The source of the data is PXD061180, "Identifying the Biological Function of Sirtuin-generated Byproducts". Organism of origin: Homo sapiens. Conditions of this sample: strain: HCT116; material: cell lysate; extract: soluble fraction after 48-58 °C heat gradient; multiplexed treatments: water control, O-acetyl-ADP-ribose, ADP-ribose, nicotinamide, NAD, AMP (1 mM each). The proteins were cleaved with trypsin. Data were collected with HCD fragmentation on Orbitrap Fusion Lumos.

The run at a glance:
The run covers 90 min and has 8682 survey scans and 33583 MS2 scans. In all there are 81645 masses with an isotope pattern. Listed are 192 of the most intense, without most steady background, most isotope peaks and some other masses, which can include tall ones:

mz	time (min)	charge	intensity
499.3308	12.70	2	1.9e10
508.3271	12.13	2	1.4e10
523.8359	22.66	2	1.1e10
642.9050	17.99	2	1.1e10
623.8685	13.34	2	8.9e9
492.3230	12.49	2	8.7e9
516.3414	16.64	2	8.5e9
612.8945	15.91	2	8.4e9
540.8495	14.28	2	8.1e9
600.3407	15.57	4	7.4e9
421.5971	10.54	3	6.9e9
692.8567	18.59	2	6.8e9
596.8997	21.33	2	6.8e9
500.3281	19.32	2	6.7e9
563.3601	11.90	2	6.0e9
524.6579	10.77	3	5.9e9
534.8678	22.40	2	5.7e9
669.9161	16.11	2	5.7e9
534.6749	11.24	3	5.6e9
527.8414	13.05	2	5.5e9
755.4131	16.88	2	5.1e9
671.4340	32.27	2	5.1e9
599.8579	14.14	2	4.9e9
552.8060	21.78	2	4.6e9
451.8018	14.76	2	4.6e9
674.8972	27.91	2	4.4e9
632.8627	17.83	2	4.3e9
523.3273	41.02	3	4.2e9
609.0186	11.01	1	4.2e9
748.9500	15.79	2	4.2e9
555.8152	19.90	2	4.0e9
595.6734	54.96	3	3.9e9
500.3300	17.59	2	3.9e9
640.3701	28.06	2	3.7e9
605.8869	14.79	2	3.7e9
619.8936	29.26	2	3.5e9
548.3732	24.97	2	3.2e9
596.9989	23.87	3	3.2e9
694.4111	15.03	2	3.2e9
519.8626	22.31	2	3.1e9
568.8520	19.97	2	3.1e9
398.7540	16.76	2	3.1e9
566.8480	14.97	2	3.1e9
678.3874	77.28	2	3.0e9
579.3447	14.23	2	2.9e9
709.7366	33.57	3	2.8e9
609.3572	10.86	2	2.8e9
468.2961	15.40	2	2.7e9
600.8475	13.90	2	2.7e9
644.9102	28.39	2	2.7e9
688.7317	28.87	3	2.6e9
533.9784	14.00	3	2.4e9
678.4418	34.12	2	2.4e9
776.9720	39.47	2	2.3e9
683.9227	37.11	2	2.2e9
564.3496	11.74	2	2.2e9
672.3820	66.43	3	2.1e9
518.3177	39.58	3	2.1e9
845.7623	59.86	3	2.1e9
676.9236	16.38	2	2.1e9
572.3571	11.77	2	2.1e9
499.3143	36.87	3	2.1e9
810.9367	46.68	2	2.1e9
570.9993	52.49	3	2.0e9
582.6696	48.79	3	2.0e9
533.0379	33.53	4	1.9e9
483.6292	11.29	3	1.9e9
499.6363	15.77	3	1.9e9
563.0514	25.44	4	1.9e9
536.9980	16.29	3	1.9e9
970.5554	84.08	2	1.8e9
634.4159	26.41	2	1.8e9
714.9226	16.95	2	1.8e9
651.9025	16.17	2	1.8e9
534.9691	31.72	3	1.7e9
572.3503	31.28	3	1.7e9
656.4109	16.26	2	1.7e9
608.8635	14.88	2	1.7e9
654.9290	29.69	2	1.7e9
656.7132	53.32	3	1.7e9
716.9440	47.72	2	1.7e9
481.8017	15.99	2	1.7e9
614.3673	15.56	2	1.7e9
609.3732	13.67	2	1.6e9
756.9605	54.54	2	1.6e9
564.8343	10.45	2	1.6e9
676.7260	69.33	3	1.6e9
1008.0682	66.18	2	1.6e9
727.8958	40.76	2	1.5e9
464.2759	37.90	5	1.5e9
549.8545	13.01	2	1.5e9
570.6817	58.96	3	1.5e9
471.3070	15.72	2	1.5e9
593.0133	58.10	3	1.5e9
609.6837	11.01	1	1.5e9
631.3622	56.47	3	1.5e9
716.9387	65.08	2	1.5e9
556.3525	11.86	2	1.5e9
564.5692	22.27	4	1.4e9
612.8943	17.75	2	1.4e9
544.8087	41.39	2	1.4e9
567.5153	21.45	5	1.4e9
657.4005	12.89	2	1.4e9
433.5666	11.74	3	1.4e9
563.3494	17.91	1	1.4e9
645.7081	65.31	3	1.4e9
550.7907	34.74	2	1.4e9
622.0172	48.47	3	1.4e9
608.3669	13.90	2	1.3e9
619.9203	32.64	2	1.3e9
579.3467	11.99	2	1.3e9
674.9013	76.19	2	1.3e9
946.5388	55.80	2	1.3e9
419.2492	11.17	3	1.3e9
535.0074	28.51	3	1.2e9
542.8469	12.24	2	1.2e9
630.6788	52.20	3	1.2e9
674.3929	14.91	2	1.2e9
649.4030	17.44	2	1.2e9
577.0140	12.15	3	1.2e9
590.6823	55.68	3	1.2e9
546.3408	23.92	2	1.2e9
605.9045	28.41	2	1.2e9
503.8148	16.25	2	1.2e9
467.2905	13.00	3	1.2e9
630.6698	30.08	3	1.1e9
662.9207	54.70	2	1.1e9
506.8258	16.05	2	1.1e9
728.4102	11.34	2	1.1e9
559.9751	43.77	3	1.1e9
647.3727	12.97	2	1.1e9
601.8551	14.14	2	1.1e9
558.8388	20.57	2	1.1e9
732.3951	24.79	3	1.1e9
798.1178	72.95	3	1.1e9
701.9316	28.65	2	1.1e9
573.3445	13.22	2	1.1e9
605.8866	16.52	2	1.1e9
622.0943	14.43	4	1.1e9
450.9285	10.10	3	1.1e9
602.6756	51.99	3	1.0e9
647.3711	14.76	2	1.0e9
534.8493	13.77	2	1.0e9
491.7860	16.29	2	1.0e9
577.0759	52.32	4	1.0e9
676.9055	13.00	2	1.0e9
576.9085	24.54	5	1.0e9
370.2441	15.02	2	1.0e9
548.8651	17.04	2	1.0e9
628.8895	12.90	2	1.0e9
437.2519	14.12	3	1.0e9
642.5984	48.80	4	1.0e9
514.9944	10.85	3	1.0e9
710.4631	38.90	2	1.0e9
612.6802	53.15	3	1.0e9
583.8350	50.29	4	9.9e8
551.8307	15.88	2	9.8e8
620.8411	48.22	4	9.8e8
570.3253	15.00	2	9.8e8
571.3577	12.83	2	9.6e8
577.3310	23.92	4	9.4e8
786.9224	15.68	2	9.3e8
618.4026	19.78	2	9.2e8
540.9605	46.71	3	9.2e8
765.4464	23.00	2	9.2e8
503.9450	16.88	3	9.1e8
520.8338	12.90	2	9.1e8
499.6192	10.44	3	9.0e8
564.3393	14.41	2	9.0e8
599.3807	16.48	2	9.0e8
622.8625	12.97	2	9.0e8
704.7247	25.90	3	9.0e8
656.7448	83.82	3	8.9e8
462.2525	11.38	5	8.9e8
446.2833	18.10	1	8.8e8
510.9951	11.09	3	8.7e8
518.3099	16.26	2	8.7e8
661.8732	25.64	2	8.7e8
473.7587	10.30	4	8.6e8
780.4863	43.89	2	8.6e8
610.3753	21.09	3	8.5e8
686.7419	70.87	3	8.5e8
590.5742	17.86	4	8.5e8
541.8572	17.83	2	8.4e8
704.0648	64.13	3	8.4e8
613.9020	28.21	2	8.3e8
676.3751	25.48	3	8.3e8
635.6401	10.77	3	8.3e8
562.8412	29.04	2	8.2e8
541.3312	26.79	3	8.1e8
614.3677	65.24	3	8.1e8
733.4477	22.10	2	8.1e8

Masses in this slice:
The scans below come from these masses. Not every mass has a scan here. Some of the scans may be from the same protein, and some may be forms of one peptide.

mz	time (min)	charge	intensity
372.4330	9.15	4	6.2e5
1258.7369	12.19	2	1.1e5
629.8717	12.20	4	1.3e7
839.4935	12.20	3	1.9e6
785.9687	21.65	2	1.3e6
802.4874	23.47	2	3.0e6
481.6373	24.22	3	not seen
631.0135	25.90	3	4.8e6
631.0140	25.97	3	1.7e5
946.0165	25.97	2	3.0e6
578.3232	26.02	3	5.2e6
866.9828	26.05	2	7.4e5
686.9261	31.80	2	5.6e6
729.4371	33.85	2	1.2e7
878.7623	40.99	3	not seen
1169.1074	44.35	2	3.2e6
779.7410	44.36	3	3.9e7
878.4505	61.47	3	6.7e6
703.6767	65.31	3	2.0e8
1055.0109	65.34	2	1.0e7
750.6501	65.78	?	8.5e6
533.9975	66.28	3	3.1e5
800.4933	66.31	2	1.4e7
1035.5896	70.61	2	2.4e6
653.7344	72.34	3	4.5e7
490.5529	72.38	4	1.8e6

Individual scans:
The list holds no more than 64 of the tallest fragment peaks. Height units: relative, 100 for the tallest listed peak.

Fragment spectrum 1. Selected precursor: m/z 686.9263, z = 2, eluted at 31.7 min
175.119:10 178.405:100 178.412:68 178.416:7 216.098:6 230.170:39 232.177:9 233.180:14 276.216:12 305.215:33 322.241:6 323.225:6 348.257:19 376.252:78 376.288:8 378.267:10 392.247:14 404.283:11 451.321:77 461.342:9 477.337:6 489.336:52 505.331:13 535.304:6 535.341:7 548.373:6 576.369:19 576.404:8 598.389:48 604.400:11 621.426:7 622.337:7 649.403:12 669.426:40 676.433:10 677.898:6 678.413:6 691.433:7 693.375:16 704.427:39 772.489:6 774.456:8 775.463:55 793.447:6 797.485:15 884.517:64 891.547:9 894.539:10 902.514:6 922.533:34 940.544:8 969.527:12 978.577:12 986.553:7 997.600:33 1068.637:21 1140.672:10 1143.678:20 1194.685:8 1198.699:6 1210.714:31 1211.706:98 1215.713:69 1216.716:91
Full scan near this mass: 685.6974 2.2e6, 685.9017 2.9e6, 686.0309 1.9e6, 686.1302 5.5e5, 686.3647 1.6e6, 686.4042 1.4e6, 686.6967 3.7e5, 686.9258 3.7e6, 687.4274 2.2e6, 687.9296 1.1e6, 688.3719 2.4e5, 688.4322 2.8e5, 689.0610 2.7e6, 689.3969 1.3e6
Plausible peptides:
* (tmtpro)-AISQAFK(tmtpro) (99%)
Protein: Protein LZIC (LZIC, Q8WZA0)
Identified fragments:
175.119 10 n/a
178.405 100 n/a
178.412 68 n/a
178.416 7 n/a
216.098 6 n/a
230.170 39 n/a
232.177 9 n/a
233.180 14 n/a
276.216 12 n/a
305.215 33 whole tag
322.241 6 n/a
323.225 6 n/a
348.257 19 a1
376.252 78 b1
376.288 8 n/a
378.267 10 n/a
392.247 14 n/a
404.283 11 n/a
451.321 77 y1
461.342 9 a2
477.337 6 n/a
489.336 52 b2
505.331 13 n/a
535.304 6 n/a
535.341 7 n/a
548.373 6 a3
576.369 19 b3
576.404 8 n/a
598.389 48 y2
604.400 11 n/a
621.426 7 n/a
622.337 7 n/a
649.403 12 n/a
669.426 40 y3
676.433 10 a4
677.898 6 n/a
678.413 6 prec-NH3 2+
691.433 7 n/a
693.375 16 n/a
704.427 39 b4
772.489 6 n/a
774.456 8 n/a
775.463 55 b5
793.447 6 n/a
797.485 15 y4
884.517 64 y5
891.547 9 n/a
894.539 10 a6
902.514 6 n/a
922.533 34 b6
940.544 8 n/a
969.527 12 n/a
978.577 12 n/a
986.553 7 n/a
997.600 33 y6
1068.637 21 n/a
1140.672 10 n/a
1143.678 20 n/a
1194.685 8 n/a
1198.699 6 n/a
1210.714 31 n/a
1211.706 98 n/a
1215.713 69 n/a
1216.716 91 n/a

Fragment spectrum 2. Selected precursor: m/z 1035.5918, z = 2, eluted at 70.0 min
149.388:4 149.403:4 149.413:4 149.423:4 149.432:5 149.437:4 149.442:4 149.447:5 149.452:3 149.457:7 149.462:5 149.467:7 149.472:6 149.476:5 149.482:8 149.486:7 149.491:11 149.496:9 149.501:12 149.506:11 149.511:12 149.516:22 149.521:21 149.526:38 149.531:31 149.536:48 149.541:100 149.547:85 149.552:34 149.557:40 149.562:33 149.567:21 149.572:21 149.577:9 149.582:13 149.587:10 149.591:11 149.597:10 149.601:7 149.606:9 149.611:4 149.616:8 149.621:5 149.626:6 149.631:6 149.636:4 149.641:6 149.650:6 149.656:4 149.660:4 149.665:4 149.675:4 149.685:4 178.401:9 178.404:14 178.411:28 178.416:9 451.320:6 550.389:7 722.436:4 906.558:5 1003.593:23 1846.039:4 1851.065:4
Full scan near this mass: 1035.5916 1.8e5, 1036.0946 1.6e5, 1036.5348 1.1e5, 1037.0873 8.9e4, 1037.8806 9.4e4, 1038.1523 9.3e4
Plausible peptides:
* (tmtpro)-M(ox)QGEIATILAGDVK(tmtpro) (40%)
Protein: Interferon regulatory factor 2-binding protein 2 (IRF2BP2, Q7Z5L9) (or a close relative), if the peptide is right
Identified fragments:
149.388 4 n/a
149.403 4 n/a
149.413 4 n/a
149.423 4 n/a
149.432 5 n/a
149.437 4 n/a
149.442 4 n/a
149.447 5 n/a
149.452 3 n/a
149.457 7 n/a
149.462 5 n/a
149.467 7 n/a
149.472 6 n/a
149.476 5 n/a
149.482 8 n/a
149.486 7 n/a
149.491 11 n/a
149.496 9 n/a
149.501 12 n/a
149.506 11 n/a
149.511 12 n/a
149.516 22 n/a
149.521 21 n/a
149.526 38 n/a
149.531 31 n/a
149.536 48 n/a
149.541 100 n/a
149.547 85 n/a
149.552 34 n/a
149.557 40 n/a
149.562 33 n/a
149.567 21 n/a
149.572 21 n/a
149.577 9 n/a
149.582 13 n/a
149.587 10 n/a
149.591 11 n/a
149.597 10 n/a
149.601 7 n/a
149.606 9 n/a
149.611 4 n/a
149.616 8 n/a
149.621 5 n/a
149.626 6 n/a
149.631 6 n/a
149.636 4 n/a
149.641 6 n/a
149.650 6 n/a
149.656 4 n/a
149.660 4 n/a
149.665 4 n/a
149.675 4 n/a
149.685 4 n/a
178.401 9 n/a
178.404 14 n/a
178.411 28 n/a
178.416 9 n/a
451.320 6 y1
550.389 7 y2
722.436 4 y4
906.558 5 y6
1003.593 23 prec-CH4SO 2+
1846.039 4 n/a
1851.065 4 n/a

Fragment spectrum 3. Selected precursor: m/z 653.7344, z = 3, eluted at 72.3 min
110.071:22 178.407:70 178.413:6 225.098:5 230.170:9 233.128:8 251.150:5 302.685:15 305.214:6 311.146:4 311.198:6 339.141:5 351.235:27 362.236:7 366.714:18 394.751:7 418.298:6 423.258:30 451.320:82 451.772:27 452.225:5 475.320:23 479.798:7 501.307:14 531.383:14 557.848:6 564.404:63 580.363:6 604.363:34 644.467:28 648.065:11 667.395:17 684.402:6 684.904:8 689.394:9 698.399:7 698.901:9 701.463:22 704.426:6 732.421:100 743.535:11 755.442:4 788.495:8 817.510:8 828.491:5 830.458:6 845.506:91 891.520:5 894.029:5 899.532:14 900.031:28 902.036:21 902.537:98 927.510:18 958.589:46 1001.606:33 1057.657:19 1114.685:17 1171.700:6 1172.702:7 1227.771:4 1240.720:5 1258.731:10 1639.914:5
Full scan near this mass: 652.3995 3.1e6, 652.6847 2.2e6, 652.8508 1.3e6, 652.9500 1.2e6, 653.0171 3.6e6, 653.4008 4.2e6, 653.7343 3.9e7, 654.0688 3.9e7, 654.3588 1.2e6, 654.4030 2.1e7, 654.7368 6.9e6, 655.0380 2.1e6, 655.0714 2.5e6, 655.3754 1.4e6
Plausible peptides:
* (tmtpro)-GLEQLLVGGSHLK(tmtpro) (99%)
Protein: Collagen alpha-1(VI) chain (COL6A1, P12109)
Identified fragments:
110.071 22 H immonium
178.407 70 n/a
178.413 6 n/a
225.098 5 int(SH)
230.170 9 n/a
233.128 8 n/a
251.150 5 int(HL)
302.685 15 n/a
305.214 6 whole tag
311.146 4 n/a
311.198 6 n/a
339.141 5 int(GGSH)
351.235 27 y3 2+
362.236 7 b1
366.714 18 n/a
394.751 7 y4 2+
418.298 6 n/a
423.258 30 y5 2+
451.320 82 y1
451.772 27 y6 2+
452.225 5 n/a
475.320 23 b2
479.798 7 n/a
501.307 14 y7 2+
531.383 14 n/a
557.848 6 y8 2+
564.404 63 y2
580.363 6 n/a
604.363 34 b3
644.467 28 n/a
648.065 11 prec-NH3 3+
667.395 17 n/a
684.402 6 n/a
684.904 8 n/a
689.394 9 b11-H2O 2+
698.399 7 b11 2+
698.901 9 b11 2+ isotope
701.463 22 y3
704.426 6 a4
732.421 100 b4
743.535 11 n/a
755.442 4 n/a
788.495 8 y4
817.510 8 a5
828.491 5 n/a
830.458 6 n/a
845.506 91 b5
891.520 5 n/a
894.029 5 n/a
899.532 14 n/a
900.031 28 n/a
902.036 21 n/a
902.537 98 y6
927.510 18 n/a
958.589 46 b6
1001.606 33 y7
1057.657 19 b7
1114.685 17 b8
1171.700 6 b9
1172.702 7 b9 isotope
1227.771 4 y9
1240.720 5 b10-H2O
1258.731 10 b10
1639.914 5 n/a

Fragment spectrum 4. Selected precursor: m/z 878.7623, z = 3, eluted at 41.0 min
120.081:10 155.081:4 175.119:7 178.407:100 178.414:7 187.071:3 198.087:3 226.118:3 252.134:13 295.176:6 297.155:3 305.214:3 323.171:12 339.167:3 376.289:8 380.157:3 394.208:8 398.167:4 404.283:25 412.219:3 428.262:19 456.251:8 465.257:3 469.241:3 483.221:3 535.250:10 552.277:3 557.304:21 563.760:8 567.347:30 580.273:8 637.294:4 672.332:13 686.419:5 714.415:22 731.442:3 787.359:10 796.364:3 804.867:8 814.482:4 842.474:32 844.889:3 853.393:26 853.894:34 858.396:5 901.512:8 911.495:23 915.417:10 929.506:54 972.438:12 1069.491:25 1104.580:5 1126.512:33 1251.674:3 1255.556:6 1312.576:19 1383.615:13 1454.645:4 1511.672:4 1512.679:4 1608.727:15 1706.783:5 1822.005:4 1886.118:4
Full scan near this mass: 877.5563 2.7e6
Plausible peptides:
* (tmtpro)-VYFQSPPGAAGEGPGGADDEGPVR (99%)
Protein: Protein phosphatase 1 regulatory subunit 14B (PPP1R14B, Q96C90)
Identified fragments:
120.081 10 F immonium
155.081 4 int(PG)
175.119 7 y1
178.407 100 n/a
178.414 7 n/a
187.071 3 int(GE)
198.087 3 n/a
226.118 3 int(PGA)
252.134 13 int(PPG)
295.176 6 n/a
297.155 3 int(PGAA)
305.214 3 whole tag
323.171 12 int(PPGA)
339.167 3 int(SPPG)
376.289 8 a1
380.157 3 n/a
394.208 8 int(PPGAA)
398.167 4 int(PGGAD)
404.283 25 b1
412.219 3 n/a
428.262 19 y4
456.251 8 n/a
465.257 3 n/a
469.241 3 n/a
483.221 3 int(PGAAGE)
535.250 10 y11 2+
552.277 3 n/a
557.304 21 y5
563.760 8 y12 2+
567.347 30 b2
580.273 8 n/a
637.294 4 n/a
672.332 13 y6
686.419 5 a3
714.415 22 b3
731.442 3 n/a
787.359 10 y7
796.364 3 n/a
804.867 8 y18 2+
814.482 4 a4
842.474 32 b4
844.889 3 n/a
853.393 26 y19 2+
853.894 34 y19 2+ isotope
858.396 5 y8
901.512 8 a5
911.495 23 b5-H2O
915.417 10 y9
929.506 54 b5
972.438 12 y10
1069.491 25 y11
1104.580 5 n/a
1126.512 33 y12
1251.674 3 b9
1255.556 6 y13
1312.576 19 y14
1383.615 13 y15
1454.645 4 y16
1511.672 4 y17
1512.679 4 y17 isotope
1608.727 15 y18
1706.783 5 n/a
1822.005 4 n/a
1886.118 4 n/a

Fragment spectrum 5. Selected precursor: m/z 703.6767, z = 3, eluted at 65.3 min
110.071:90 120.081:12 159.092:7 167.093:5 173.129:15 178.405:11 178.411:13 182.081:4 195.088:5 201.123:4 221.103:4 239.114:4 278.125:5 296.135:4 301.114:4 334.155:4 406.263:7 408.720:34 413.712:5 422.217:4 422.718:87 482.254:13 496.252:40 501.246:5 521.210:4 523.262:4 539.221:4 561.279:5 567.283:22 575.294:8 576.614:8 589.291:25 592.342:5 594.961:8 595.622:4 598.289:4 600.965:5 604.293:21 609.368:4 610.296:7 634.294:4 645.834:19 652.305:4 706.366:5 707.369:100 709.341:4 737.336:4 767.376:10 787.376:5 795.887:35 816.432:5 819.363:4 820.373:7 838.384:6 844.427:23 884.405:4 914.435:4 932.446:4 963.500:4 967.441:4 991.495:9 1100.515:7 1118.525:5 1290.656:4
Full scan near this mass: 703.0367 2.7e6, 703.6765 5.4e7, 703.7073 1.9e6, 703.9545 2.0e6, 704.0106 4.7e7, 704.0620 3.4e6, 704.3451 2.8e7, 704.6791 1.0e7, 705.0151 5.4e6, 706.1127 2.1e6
Plausible peptides:
* (tmtpro)-TWDHFWLNEGHTVY (99%)
Protein: Leukotriene A-4 hydrolase (LTA4H, P09960)
Identified fragments:
110.071 90 H immonium
120.081 12 F immonium
159.092 7 W immonium
167.093 5 int(GH-CO)
173.129 15 int(TV-CO)
178.405 11 n/a
178.411 13 n/a
182.081 4 y1
195.088 5 int(GH)
201.123 4 int(TV)
221.103 4 int(HT-H2O)
239.114 4 int(HT)
278.125 5 int(GHT-H2O)
296.135 4 int(GHT)
301.114 4 int(NEG)
334.155 4 int(FW)
406.263 7 b1
408.720 34 n/a
413.712 5 b4-H2O 2+
422.217 4 n/a
422.718 87 b4 2+
482.254 13 n/a
496.252 40 b5 2+
501.246 5 y4-H2O
521.210 4 n/a
523.262 4 n/a
539.221 4 n/a
561.279 5 int(FWLN)
567.283 22 n/a
575.294 8 n/a
576.614 8 n/a
589.291 25 b6 2+
592.342 5 b2
594.961 8 n/a
595.622 4 n/a
598.289 4 n/a
600.965 5 n/a
604.293 21 n/a
609.368 4 n/a
610.296 7 n/a
634.294 4 n/a
645.834 19 b7 2+
652.305 4 n/a
706.366 5 n/a
707.369 100 b3
709.341 4 n/a
737.336 4 n/a
767.376 10 b9 2+
787.376 5 b10-NH3 2+
795.887 35 b10 2+
816.432 5 a4
819.363 4 y7
820.373 7 n/a
838.384 6 n/a
844.427 23 b4
884.405 4 n/a
914.435 4 y8-H2O
932.446 4 y8
963.500 4 a5
967.441 4 n/a
991.495 9 b5
1100.515 7 y9-H2O
1118.525 5 y9
1290.656 4 b7

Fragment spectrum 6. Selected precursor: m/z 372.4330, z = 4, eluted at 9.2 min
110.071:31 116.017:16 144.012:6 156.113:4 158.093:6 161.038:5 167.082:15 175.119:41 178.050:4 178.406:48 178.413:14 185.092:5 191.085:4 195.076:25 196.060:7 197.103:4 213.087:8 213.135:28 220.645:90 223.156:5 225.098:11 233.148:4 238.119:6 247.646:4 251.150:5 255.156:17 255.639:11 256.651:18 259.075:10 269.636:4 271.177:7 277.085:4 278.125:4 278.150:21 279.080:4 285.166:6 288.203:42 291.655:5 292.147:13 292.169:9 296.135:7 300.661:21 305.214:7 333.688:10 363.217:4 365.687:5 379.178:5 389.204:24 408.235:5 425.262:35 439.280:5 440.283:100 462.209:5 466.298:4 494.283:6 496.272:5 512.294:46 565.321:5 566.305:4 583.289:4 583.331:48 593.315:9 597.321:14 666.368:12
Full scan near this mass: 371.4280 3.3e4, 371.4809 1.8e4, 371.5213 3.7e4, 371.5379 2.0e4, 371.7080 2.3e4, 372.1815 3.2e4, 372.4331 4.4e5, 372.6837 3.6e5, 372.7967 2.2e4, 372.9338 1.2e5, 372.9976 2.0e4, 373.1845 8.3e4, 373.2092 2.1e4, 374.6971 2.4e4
Plausible peptides:
* (tmtpro)-C(cam)YEM(ox)ASHLR (99%)
Protein: Profilin-1 (PFN1, P07737)
Identified fragments:
110.071 31 H immonium
116.017 16 n/a
144.012 6 n/a
156.113 4 n/a
158.093 6 y1-NH3
161.038 5 n/a
167.082 15 n/a
175.119 41 y1
178.050 4 n/a
178.406 48 n/a
178.413 14 n/a
185.092 5 n/a
191.085 4 n/a
195.076 25 n/a
196.060 7 n/a
197.103 4 n/a
213.087 8 n/a
213.135 28 y3 2+
220.645 90 n/a
223.156 5 n/a
225.098 11 n/a
233.148 4 n/a
238.119 6 n/a
247.646 4 y4-H2O 2+
251.150 5 n/a
255.156 17 n/a
255.639 11 n/a
256.651 18 y4 2+
259.075 10 n/a
269.636 4 n/a
271.177 7 y2-NH3
277.085 4 n/a
278.125 4 int(ASH-H2O)
278.150 21 n/a
279.080 4 n/a
285.166 6 n/a
288.203 42 y2
291.655 5 n/a
292.147 13 n/a
292.169 9 y5 2+
296.135 7 int(ASH)
300.661 21 n/a
305.214 7 whole tag
333.688 10 y6-CH4SO 2+
363.217 4 n/a
365.687 5 y6 2+
379.178 5 n/a
389.204 24 n/a
408.235 5 y3-NH3
425.262 35 y3
439.280 5 n/a
440.283 100 n/a
462.209 5 n/a
466.298 4 n/a
494.283 6 y4-H2O
496.272 5 n/a
512.294 46 y4
565.321 5 y5-H2O
566.305 4 y5-NH3
583.289 4 n/a
583.331 48 y5
593.315 9 n/a
597.321 14 n/a
666.368 12 y6-CH4SO

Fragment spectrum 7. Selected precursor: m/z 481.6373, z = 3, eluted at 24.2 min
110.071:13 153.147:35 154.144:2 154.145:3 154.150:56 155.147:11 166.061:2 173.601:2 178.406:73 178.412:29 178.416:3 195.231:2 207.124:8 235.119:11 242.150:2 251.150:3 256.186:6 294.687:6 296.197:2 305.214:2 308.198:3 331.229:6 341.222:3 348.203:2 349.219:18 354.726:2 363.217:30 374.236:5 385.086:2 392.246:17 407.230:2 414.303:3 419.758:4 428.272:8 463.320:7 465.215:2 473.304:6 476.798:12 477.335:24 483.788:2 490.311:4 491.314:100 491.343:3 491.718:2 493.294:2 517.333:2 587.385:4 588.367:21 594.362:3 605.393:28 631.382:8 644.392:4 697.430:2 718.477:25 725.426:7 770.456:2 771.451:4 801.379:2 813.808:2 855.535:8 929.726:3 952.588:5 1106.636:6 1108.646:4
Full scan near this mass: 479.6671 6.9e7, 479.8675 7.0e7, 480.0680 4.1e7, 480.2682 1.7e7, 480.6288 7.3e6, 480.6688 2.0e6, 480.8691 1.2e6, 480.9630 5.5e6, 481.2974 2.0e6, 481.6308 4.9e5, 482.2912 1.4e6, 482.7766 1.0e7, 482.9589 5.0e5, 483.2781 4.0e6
Plausible peptides: no reliable match

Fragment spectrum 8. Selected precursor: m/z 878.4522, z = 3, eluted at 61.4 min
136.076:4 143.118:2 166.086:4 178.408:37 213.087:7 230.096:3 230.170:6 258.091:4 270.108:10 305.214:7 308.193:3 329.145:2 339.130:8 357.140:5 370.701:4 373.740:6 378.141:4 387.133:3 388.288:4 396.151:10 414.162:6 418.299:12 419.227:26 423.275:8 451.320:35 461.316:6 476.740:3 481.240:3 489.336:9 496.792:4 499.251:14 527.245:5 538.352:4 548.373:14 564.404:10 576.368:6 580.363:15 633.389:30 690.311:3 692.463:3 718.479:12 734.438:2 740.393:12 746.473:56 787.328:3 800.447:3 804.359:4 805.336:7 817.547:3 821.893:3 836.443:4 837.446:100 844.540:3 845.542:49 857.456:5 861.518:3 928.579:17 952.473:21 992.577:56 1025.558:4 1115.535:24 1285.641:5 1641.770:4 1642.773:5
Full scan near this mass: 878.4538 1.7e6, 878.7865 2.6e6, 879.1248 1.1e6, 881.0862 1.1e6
Plausible peptides:
* (tmtpro)-LASGIVM(ox)PDGSGIYDPC(cam)EK(tmtpro) (99%)
Protein: Interleukin enhancer-binding factor 3 (ILF3, Q12906)
Identified fragments:
136.076 4 Y immonium
143.118 2 n/a
166.086 4 n/a
178.408 37 n/a
213.087 7 int(PD)
230.096 3 int(PC(cam)-CO)
230.170 6 n/a
258.091 4 int(PC(cam))
270.108 10 int(PDG)
305.214 7 whole tag
308.193 3 n/a
329.145 2 n/a
339.130 8 n/a
357.140 5 int(PDGS)
370.701 4 y3 2+
373.740 6 n/a
378.141 4 n/a
387.133 3 int(PC(cam)E)
388.288 4 n/a
396.151 10 n/a
414.162 6 int(PDGSG)
418.299 12 b1
419.227 26 y4 2+
423.275 8 n/a
451.320 35 y1
461.316 6 n/a
476.740 3 y5 2+
481.240 3 n/a
489.336 9 b2
496.792 4 n/a
499.251 14 n/a
527.245 5 int(PDGSGI)
538.352 4 n/a
548.373 14 a3
564.404 10 n/a
576.368 6 b3
580.363 15 y2
633.389 30 b4
690.311 3 n/a
692.463 3 n/a
718.479 12 a5
734.438 2 n/a
740.393 12 y3
746.473 56 b5
787.328 3 n/a
800.447 3 n/a
804.359 4 n/a
805.336 7 n/a
817.547 3 a6
821.893 3 n/a
836.443 4 n/a
837.446 100 y4
844.540 3 n/a
845.542 49 b6
857.456 5 n/a
861.518 3 n/a
928.579 17 b7-CH4SO
952.473 21 y5
992.577 56 b7
1025.558 4 n/a
1115.535 24 y6
1285.641 5 y8
1641.770 4 y12
1642.773 5 y12 isotope

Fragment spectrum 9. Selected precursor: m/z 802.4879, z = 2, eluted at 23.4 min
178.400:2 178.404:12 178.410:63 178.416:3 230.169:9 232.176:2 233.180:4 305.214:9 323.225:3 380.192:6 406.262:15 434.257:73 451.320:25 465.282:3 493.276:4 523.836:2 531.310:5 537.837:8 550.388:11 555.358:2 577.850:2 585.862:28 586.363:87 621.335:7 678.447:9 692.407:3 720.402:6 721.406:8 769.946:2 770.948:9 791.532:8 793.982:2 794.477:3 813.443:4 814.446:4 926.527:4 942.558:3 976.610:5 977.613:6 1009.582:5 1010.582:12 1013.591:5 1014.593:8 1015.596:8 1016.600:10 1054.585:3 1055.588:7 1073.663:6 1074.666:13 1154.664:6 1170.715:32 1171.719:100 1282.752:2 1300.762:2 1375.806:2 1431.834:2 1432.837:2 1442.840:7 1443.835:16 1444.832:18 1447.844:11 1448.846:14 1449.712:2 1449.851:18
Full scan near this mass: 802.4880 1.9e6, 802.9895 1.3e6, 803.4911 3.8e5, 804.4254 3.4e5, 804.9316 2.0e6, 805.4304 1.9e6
Plausible peptides:
* (tmtpro)-EPPGQLQVK(tmtpro) (99%)
Protein: Cip1-interacting zinc finger protein (CIZ1, Q9ULV3)
Identified fragments:
178.400 2 n/a
178.404 12 n/a
178.410 63 n/a
178.416 3 n/a
230.169 9 n/a
232.176 2 n/a
233.180 4 n/a
305.214 9 whole tag
323.225 3 n/a
380.192 6 int(PPGQ)
406.262 15 a1
434.257 73 b1
451.320 25 y1
465.282 3 n/a
493.276 4 int(PPGQL)
523.836 2 n/a
531.310 5 b2
537.837 8 n/a
550.388 11 y2
555.358 2 n/a
577.850 2 n/a
585.862 28 y8 2+
586.363 87 n/a
621.335 7 int(PPGQLQ)
678.447 9 y3
692.407 3 n/a
720.402 6 n/a
721.406 8 n/a
769.946 2 n/a
770.948 9 n/a
791.532 8 y4
793.982 2 n/a
794.477 3 n/a
813.443 4 b5
814.446 4 n/a
926.527 4 b6
942.558 3 n/a
976.610 5 y6
977.613 6 y6 isotope
1009.582 5 n/a
1010.582 12 n/a
1013.591 5 n/a
1014.593 8 n/a
1015.596 8 n/a
1016.600 10 n/a
1054.585 3 b7
1055.588 7 n/a
1073.663 6 y7
1074.666 13 n/a
1154.664 6 n/a
1170.715 32 y8
1171.719 100 n/a
1282.752 2 n/a
1300.762 2 n/a
1375.806 2 n/a
1431.834 2 n/a
1432.837 2 n/a
1442.840 7 n/a
1443.835 16 n/a
1444.832 18 n/a
1447.844 11 n/a
1448.846 14 n/a
1449.712 2 n/a
1449.851 18 n/a

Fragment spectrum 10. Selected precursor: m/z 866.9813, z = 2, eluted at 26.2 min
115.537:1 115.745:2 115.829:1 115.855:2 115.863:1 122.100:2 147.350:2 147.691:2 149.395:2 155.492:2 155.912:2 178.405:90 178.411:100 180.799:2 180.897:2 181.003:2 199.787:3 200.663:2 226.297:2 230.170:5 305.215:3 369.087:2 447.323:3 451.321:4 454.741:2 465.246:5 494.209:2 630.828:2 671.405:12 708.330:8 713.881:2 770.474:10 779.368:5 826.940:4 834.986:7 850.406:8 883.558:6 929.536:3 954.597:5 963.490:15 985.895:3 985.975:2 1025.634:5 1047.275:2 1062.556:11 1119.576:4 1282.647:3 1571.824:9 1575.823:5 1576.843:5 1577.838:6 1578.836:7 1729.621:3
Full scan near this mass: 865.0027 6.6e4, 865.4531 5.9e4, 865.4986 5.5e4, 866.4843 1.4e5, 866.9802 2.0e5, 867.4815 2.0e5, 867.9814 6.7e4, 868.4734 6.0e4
Plausible peptides:
* (tmtpro)-C(cam)QDAAIVGYK(tmtpro) (99%)
Protein: Profilin-1 (PFN1, P07737)
Identified fragments:
115.537 1 n/a
115.745 2 n/a
115.829 1 n/a
115.855 2 n/a
115.863 1 n/a
122.100 2 n/a
147.350 2 n/a
147.691 2 n/a
149.395 2 n/a
155.492 2 n/a
155.912 2 n/a
178.405 90 n/a
178.411 100 n/a
180.799 2 n/a
180.897 2 n/a
181.003 2 n/a
199.787 3 n/a
200.663 2 n/a
226.297 2 n/a
230.170 5 n/a
305.215 3 whole tag
369.087 2 n/a
447.323 3 n/a
451.321 4 y1
454.741 2 n/a
465.246 5 b1
494.209 2 n/a
630.828 2 n/a
671.405 12 y3
708.330 8 b3
713.881 2 n/a
770.474 10 y4
779.368 5 b4
826.940 4 n/a
834.986 7 n/a
850.406 8 b5
883.558 6 y5
929.536 3 n/a
954.597 5 y6
963.490 15 b6
985.895 3 n/a
985.975 2 n/a
1025.634 5 y7
1047.275 2 n/a
1062.556 11 b7
1119.576 4 b8
1282.647 3 b9
1571.824 9 n/a
1575.823 5 n/a
1576.843 5 n/a
1577.838 6 n/a
1578.836 7 n/a
1729.621 3 n/a

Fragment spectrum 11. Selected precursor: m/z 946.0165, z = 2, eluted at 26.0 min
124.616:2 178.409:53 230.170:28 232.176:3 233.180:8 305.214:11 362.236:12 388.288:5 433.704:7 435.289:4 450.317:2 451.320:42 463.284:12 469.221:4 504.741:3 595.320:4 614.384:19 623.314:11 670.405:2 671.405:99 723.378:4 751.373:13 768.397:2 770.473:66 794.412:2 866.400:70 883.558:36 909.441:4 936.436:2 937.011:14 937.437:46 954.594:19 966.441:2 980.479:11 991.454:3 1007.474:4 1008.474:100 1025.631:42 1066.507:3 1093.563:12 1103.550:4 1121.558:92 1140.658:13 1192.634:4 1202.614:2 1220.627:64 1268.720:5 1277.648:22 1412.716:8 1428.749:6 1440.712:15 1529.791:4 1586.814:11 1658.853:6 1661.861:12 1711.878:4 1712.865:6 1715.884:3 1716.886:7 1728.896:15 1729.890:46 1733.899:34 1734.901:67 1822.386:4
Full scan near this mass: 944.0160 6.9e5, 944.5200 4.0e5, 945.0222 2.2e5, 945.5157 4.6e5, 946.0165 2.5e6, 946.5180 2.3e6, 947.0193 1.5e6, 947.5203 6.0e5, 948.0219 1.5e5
Against scan 10, this peptide measures about 158.07 Da heavier. The peaks in common include that scan's y1, y3, y4, y5, y6 and y7. Shifted by that mass: that scan's b1 to 623.314 (b3 here), b3 to 866.400 (b5 here), b4 to 937.437 (b6 here), b5 to 1008.474 (b7 here), b6 to 1121.558 (b8 here).
Plausible peptides:
* (tmtpro)-GTC(cam)QDAAIVGYK(tmtpro) (99%)
Protein: Profilin-1 (PFN1, P07737)
Identified fragments:
124.616 2 n/a
178.409 53 n/a
230.170 28 n/a
232.176 3 n/a
233.180 8 n/a
305.214 11 whole tag
362.236 12 b1
388.288 5 n/a
433.704 7 n/a
435.289 4 a2
450.317 2 n/a
451.320 42 y1
463.284 12 b2
469.221 4 n/a
504.741 3 n/a
595.320 4 a3
614.384 19 y2
623.314 11 b3
670.405 2 n/a
671.405 99 y3
723.378 4 a4
751.373 13 b4
768.397 2 n/a
770.473 66 y4
794.412 2 n/a
866.400 70 b5
883.558 36 y5
909.441 4 a6
936.436 2 n/a
937.011 14 prec-H2O 2+
937.437 46 b6
954.594 19 y6
966.441 2 n/a
980.479 11 a7
991.454 3 b7-NH3
1007.474 4 n/a
1008.474 100 b7
1025.631 42 y7
1066.507 3 n/a
1093.563 12 a8
1103.550 4 b8-H2O
1121.558 92 b8
1140.658 13 y8
1192.634 4 a9
1202.614 2 b9-H2O
1220.627 64 b9
1268.720 5 y9
1277.648 22 b10
1412.716 8 a11
1428.749 6 y10
1440.712 15 b11
1529.791 4 y11
1586.814 11 n/a
1658.853 6 n/a
1661.861 12 n/a
1711.878 4 n/a
1712.865 6 n/a
1715.884 3 n/a
1716.886 7 n/a
1728.896 15 n/a
1729.890 46 n/a
1733.899 34 n/a
1734.901 67 n/a
1822.386 4 n/a

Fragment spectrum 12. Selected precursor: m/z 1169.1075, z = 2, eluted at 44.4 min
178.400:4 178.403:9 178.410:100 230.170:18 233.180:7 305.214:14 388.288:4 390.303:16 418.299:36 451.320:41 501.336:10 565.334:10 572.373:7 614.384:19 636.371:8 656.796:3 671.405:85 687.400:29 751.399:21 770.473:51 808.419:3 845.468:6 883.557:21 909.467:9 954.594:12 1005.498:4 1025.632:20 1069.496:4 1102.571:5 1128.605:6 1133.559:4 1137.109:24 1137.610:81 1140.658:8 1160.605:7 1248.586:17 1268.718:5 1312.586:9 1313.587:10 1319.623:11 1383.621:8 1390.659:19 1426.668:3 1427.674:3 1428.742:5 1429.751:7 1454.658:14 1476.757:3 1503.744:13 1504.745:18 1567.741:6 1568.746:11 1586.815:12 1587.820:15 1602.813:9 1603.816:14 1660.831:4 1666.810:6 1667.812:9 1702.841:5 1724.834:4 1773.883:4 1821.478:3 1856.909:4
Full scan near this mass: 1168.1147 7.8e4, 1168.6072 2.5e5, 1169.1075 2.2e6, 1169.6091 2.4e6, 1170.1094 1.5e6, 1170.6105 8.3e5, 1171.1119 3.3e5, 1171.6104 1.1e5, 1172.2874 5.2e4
Compared with scan 11, this peptide measures about 446.18 Da heavier. Shared peaks include that scan's y3, y4, y5, y6, y7, y8, y9 and y10. Moved by the same mass: scan 11's b1 to 808.419 (b5 here), b2 to 909.467 (b6 here), b3 to 1069.496 (b7 here), b5 to 1312.586 (b9 here), b6 to 1383.621 (b10 here).
Plausible peptides:
* (tmtpro)-LM(ox)ADGTC(cam)QDAAIVGYK(tmtpro) (99%)
Protein: Profilin-1 (PFN1, P07737)
Identified fragments:
178.400 4 n/a
178.403 9 n/a
178.410 100 n/a
230.170 18 n/a
233.180 7 n/a
305.214 14 whole tag
388.288 4 n/a
390.303 16 a1
418.299 36 b1
451.320 41 y1
501.336 10 b2-CH4SO
565.334 10 b2
572.373 7 b3-CH4SO
614.384 19 y2
636.371 8 b3
656.796 3 n/a
671.405 85 y3
687.400 29 b4-CH4SO
751.399 21 b4
770.473 51 y4
808.419 3 b5
845.468 6 b6-CH4SO
883.557 21 y5
909.467 9 b6
954.594 12 y6
1005.498 4 b7-CH4SO
1025.632 20 y7
1069.496 4 b7
1102.571 5 n/a
1128.605 6 n/a
1133.559 4 b8-CH4SO
1137.109 24 prec-CH4SO 2+
1137.610 81 n/a
1140.658 8 y8
1160.605 7 prec-NH3 2+
1248.586 17 b9-CH4SO
1268.718 5 y9
1312.586 9 b9
1313.587 10 b9 isotope
1319.623 11 b10-CH4SO
1383.621 8 b10
1390.659 19 b11-CH4SO
1426.668 3 a11
1427.674 3 a11 isotope
1428.742 5 y10
1429.751 7 y10 isotope
1454.658 14 b11
1476.757 3 n/a
1503.744 13 b12-CH4SO
1504.745 18 b12-CH4SO isotope
1567.741 6 b12
1568.746 11 n/a
1586.815 12 y12
1587.820 15 y12 isotope
1602.813 9 b13-CH4SO
1603.816 14 b13-CH4SO isotope
1660.831 4 n/a
1666.810 6 b13
1667.812 9 b13 isotope
1702.841 5 n/a
1724.834 4 n/a
1773.883 4 n/a
1821.478 3 n/a
1856.909 4 n/a

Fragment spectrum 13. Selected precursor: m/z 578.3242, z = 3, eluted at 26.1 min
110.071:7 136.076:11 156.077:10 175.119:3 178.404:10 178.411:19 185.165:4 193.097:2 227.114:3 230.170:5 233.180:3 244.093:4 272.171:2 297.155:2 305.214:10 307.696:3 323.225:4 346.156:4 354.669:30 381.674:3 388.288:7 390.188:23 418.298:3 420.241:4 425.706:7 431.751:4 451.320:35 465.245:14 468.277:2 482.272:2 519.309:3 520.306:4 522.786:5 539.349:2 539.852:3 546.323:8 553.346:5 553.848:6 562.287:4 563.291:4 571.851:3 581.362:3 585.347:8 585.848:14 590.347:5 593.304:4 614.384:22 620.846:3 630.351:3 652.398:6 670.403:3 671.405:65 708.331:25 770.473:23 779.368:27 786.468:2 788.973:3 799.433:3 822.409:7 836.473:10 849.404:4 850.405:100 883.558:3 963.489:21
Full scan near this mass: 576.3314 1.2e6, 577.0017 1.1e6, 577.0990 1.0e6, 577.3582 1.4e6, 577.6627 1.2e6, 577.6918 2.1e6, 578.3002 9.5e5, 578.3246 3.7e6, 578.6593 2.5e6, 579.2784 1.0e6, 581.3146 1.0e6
Same neutral mass as scan 10, in a different charge state and at about the same time. The peaks in common include that scan's b3, b4, b5, b6, y1, y3, y4 and y5.
Plausible peptides:
* (tmtpro)-C(cam)QDAAIVGYK(tmtpro) (99%)
Protein: Profilin-1 (PFN1, P07737)
Identified fragments:
110.071 7 n/a
136.076 11 Y immonium
156.077 10 n/a
175.119 3 n/a
178.404 10 n/a
178.411 19 n/a
185.165 4 n/a
193.097 2 n/a
227.114 3 n/a
230.170 5 n/a
233.180 3 n/a
244.093 4 int(QD)
272.171 2 n/a
297.155 2 n/a
305.214 10 whole tag
307.696 3 y2 2+
323.225 4 n/a
346.156 4 n/a
354.669 30 n/a
381.674 3 n/a
388.288 7 n/a
390.188 23 n/a
418.298 3 n/a
420.241 4 n/a
425.706 7 n/a
431.751 4 n/a
451.320 35 y1
465.245 14 b1
468.277 2 n/a
482.272 2 n/a
519.309 3 n/a
520.306 4 n/a
522.786 5 n/a
539.349 2 n/a
539.852 3 n/a
546.323 8 n/a
553.346 5 n/a
553.848 6 n/a
562.287 4 n/a
563.291 4 n/a
571.851 3 n/a
581.362 3 n/a
585.347 8 n/a
585.848 14 n/a
590.347 5 n/a
593.304 4 b2
614.384 22 y2
620.846 3 n/a
630.351 3 n/a
652.398 6 n/a
670.403 3 n/a
671.405 65 y3
708.331 25 b3
770.473 23 y4
779.368 27 b4
786.468 2 n/a
788.973 3 n/a
799.433 3 n/a
822.409 7 a5
836.473 10 n/a
849.404 4 n/a
850.405 100 b5
883.558 3 y5
963.489 21 b6

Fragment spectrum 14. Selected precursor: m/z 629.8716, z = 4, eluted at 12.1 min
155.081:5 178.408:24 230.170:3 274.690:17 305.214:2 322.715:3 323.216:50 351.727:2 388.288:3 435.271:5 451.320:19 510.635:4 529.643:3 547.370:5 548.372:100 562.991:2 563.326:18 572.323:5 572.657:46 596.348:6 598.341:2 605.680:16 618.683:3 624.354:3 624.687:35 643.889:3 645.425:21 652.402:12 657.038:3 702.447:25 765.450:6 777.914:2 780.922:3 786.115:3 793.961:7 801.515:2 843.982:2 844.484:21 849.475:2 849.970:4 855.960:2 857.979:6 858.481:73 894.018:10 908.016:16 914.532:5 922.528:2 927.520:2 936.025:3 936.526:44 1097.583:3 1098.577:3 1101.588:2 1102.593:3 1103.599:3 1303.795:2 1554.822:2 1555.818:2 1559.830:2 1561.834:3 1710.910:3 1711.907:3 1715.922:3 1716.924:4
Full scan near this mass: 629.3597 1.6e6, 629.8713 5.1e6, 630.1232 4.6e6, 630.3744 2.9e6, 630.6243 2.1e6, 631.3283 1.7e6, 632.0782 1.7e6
Plausible peptides:
* (tmtpro)-RK(tmtpro)PSPEPEGEVGPPK(tmtpro) (99%)
Protein: Interferon regulatory factor 2-binding protein 2 (IRF2BP2, Q7Z5L9)
Identified fragments:
155.081 5 int(GP)
178.408 24 n/a
230.170 3 n/a
274.690 17 y2 2+
305.214 2 whole tag
322.715 3 n/a
323.216 50 y3 2+
351.727 2 y4 2+
388.288 3 n/a
435.271 5 b6 3+
451.320 19 y1
510.635 4 b8 3+
529.643 3 b9 3+
547.370 5 n/a
548.372 100 y2
562.991 2 n/a
563.326 18 n/a
572.323 5 n/a
572.657 46 b10 3+
596.348 6 n/a
598.341 2 y9-H2O 2+
605.680 16 b11 3+
618.683 3 n/a
624.354 3 n/a
624.687 35 b12 3+
643.889 3 b6-NH3 2+
645.425 21 y3
652.402 12 b6 2+
657.038 3 b13 3+
702.447 25 y4
765.450 6 b8 2+
777.914 2 n/a
780.922 3 n/a
786.115 3 n/a
793.961 7 b9 2+
801.515 2 y5
843.982 2 n/a
844.484 21 n/a
849.475 2 b10-H2O 2+
849.970 4 b10-NH3 2+
855.960 2 n/a
857.979 6 n/a
858.481 73 b10 2+
894.018 10 n/a
908.016 16 b11 2+
914.532 5 n/a
922.528 2 n/a
927.520 2 b12-H2O 2+
936.025 3 n/a
936.526 44 b12 2+
1097.583 3 n/a
1098.577 3 n/a
1101.588 2 n/a
1102.593 3 n/a
1103.599 3 n/a
1303.795 2 b6
1554.822 2 n/a
1555.818 2 n/a
1559.830 2 n/a
1561.834 3 n/a
1710.910 3 n/a
1711.907 3 n/a
1715.922 3 n/a
1716.924 4 n/a

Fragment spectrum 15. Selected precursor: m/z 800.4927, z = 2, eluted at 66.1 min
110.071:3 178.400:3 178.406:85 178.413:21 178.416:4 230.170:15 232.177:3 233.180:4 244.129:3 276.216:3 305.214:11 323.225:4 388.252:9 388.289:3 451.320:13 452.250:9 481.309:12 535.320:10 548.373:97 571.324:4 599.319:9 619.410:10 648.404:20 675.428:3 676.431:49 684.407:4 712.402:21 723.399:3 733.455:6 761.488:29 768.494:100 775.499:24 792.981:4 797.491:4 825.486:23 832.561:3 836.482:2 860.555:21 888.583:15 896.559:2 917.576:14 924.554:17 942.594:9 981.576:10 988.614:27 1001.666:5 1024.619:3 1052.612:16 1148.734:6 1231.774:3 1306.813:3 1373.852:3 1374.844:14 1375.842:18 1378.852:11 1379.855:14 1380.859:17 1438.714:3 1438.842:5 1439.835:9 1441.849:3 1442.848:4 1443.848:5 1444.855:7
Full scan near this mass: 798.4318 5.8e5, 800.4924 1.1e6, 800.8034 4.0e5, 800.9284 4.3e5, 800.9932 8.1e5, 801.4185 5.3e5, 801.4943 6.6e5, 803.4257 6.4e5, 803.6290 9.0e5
Plausible peptides:
* (tmtpro)-M(ox)FLLVGAPK(tmtpro) (99%)
Protein: Integrin alpha-V (ITGAV, P06756)
Identified fragments:
110.071 3 n/a
178.400 3 n/a
178.406 85 n/a
178.413 21 n/a
178.416 4 n/a
230.170 15 n/a
232.177 3 n/a
233.180 4 n/a
244.129 3 n/a
276.216 3 n/a
305.214 11 whole tag
323.225 4 n/a
388.252 9 y5 2+
388.289 3 n/a
451.320 13 y1
452.250 9 b1
481.309 12 n/a
535.320 10 b2-CH4SO
548.373 97 y2
571.324 4 a2
599.319 9 b2
619.410 10 y3
648.404 20 b3-CH4SO
675.428 3 n/a
676.431 49 y4
684.407 4 a3
712.402 21 b3
723.399 3 n/a
733.455 6 n/a
761.488 29 b4-CH4SO
768.494 100 prec-CH4SO 2+
775.499 24 y5
792.981 4 n/a
797.491 4 a4
825.486 23 b4
832.561 3 n/a
836.482 2 n/a
860.555 21 b5-CH4SO
888.583 15 y6
896.559 2 a5
917.576 14 b6-CH4SO
924.554 17 b5
942.594 9 n/a
981.576 10 b6
988.614 27 b7-CH4SO
1001.666 5 y7
1024.619 3 a7
1052.612 16 b7
1148.734 6 y8
1231.774 3 n/a
1306.813 3 n/a
1373.852 3 n/a
1374.844 14 n/a
1375.842 18 n/a
1378.852 11 n/a
1379.855 14 n/a
1380.859 17 n/a
1438.714 3 n/a
1438.842 5 n/a
1439.835 9 n/a
1441.849 3 n/a
1442.848 4 n/a
1443.848 5 n/a
1444.855 7 n/a

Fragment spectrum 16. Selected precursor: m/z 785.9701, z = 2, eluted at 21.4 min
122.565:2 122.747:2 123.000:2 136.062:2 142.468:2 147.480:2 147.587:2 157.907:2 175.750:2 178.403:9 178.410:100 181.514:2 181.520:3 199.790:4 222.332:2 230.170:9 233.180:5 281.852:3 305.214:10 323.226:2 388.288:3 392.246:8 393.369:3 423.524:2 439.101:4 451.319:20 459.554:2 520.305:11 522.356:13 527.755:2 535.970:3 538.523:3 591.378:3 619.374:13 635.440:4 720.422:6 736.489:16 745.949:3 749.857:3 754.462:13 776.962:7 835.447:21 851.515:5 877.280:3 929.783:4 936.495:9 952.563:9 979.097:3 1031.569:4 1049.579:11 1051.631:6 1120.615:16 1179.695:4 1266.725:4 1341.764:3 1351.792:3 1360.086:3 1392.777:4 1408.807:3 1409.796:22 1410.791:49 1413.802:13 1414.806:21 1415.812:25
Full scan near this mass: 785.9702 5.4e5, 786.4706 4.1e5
Plausible peptides:
* (tmtpro)-SQVTDTLAK(tmtpro) (99%)
Protein: Cytochrome b5 reductase 4 (CYB5R4, Q7L1T6)
Identified fragments:
122.565 2 n/a
122.747 2 n/a
123.000 2 n/a
136.062 2 n/a
142.468 2 n/a
147.480 2 n/a
147.587 2 n/a
157.907 2 n/a
175.750 2 n/a
178.403 9 n/a
178.410 100 n/a
181.514 2 n/a
181.520 3 n/a
199.790 4 n/a
222.332 2 n/a
230.170 9 n/a
233.180 5 n/a
281.852 3 n/a
305.214 10 whole tag
323.226 2 n/a
388.288 3 n/a
392.246 8 b1
393.369 3 n/a
423.524 2 n/a
439.101 4 n/a
451.319 20 y1
459.554 2 n/a
520.305 11 b2
522.356 13 y2
527.755 2 n/a
535.970 3 n/a
538.523 3 n/a
591.378 3 a3
619.374 13 b3
635.440 4 y3
720.422 6 b4
736.489 16 y4
745.949 3 n/a
749.857 3 n/a
754.462 13 n/a
776.962 7 prec-H2O 2+
835.447 21 b5
851.515 5 y5
877.280 3 n/a
929.783 4 n/a
936.495 9 b6
952.563 9 y6
979.097 3 n/a
1031.569 4 b7-H2O
1049.579 11 b7
1051.631 6 y7
1120.615 16 b8
1179.695 4 y8
1266.725 4 n/a
1341.764 3 n/a
1351.792 3 n/a
1360.086 3 n/a
1392.777 4 n/a
1408.807 3 n/a
1409.796 22 n/a
1410.791 49 n/a
1413.802 13 n/a
1414.806 21 n/a
1415.812 25 n/a

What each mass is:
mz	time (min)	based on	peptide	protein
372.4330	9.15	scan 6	(tmtpro)-C(cam)YEM(ox)ASHLR	PFN1
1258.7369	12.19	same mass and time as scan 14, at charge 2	(tmtpro)-RK(tmtpro)PSPEPEGEVGPPK(tmtpro)	IRF2BP2
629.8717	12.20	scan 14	(tmtpro)-RK(tmtpro)PSPEPEGEVGPPK(tmtpro)	IRF2BP2
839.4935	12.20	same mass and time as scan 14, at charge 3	(tmtpro)-RK(tmtpro)PSPEPEGEVGPPK(tmtpro)	IRF2BP2
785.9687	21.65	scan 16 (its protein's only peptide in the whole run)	(tmtpro)-SQVTDTLAK(tmtpro)	CYB5R4 (rests on one peptide)
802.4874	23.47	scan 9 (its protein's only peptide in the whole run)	(tmtpro)-EPPGQLQVK(tmtpro)	CIZ1 (rests on one peptide)
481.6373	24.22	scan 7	no label	-
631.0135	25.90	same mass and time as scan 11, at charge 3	(tmtpro)-GTC(cam)QDAAIVGYK(tmtpro)	PFN1
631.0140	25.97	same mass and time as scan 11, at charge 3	(tmtpro)-GTC(cam)QDAAIVGYK(tmtpro)	PFN1
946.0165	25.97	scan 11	(tmtpro)-GTC(cam)QDAAIVGYK(tmtpro)	PFN1
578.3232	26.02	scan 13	(tmtpro)-C(cam)QDAAIVGYK(tmtpro)	PFN1
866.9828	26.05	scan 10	(tmtpro)-C(cam)QDAAIVGYK(tmtpro)	PFN1
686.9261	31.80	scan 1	(tmtpro)-AISQAFK(tmtpro)	LZIC
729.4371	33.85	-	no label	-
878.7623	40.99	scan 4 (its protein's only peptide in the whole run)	(tmtpro)-VYFQSPPGAAGEGPGGADDEGPVR	PPP1R14B (rests on one peptide)
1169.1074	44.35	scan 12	(tmtpro)-LM(ox)ADGTC(cam)QDAAIVGYK(tmtpro)	PFN1
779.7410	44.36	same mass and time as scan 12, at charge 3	(tmtpro)-LM(ox)ADGTC(cam)QDAAIVGYK(tmtpro)	PFN1
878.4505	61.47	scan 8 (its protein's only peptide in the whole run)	(tmtpro)-LASGIVM(ox)PDGSGIYDPC(cam)EK(tmtpro)	ILF3 (rests on one peptide)
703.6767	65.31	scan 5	(tmtpro)-TWDHFWLNEGHTVY	LTA4H
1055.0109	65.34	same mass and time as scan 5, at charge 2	(tmtpro)-TWDHFWLNEGHTVY	LTA4H
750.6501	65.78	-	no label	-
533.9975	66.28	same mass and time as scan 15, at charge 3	(tmtpro)-M(ox)FLLVGAPK(tmtpro)	ITGAV
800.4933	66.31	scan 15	(tmtpro)-M(ox)FLLVGAPK(tmtpro)	ITGAV
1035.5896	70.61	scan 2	(tmtpro)-M(ox)QGEIATILAGDVK(tmtpro) (only a guess)	IRF2BP2 (or a close relative), if the peptide is right
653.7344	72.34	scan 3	(tmtpro)-GLEQLLVGGSHLK(tmtpro)	COL6A1
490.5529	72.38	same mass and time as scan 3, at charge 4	(tmtpro)-GLEQLLVGGSHLK(tmtpro)	COL6A1

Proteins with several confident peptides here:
- Scans 6, 10, 11, 12 and 13: 4 peptides of Profilin-1 (PFN1, P07737). These scans cover residues 11-26 and 128-136 of its 140 residues.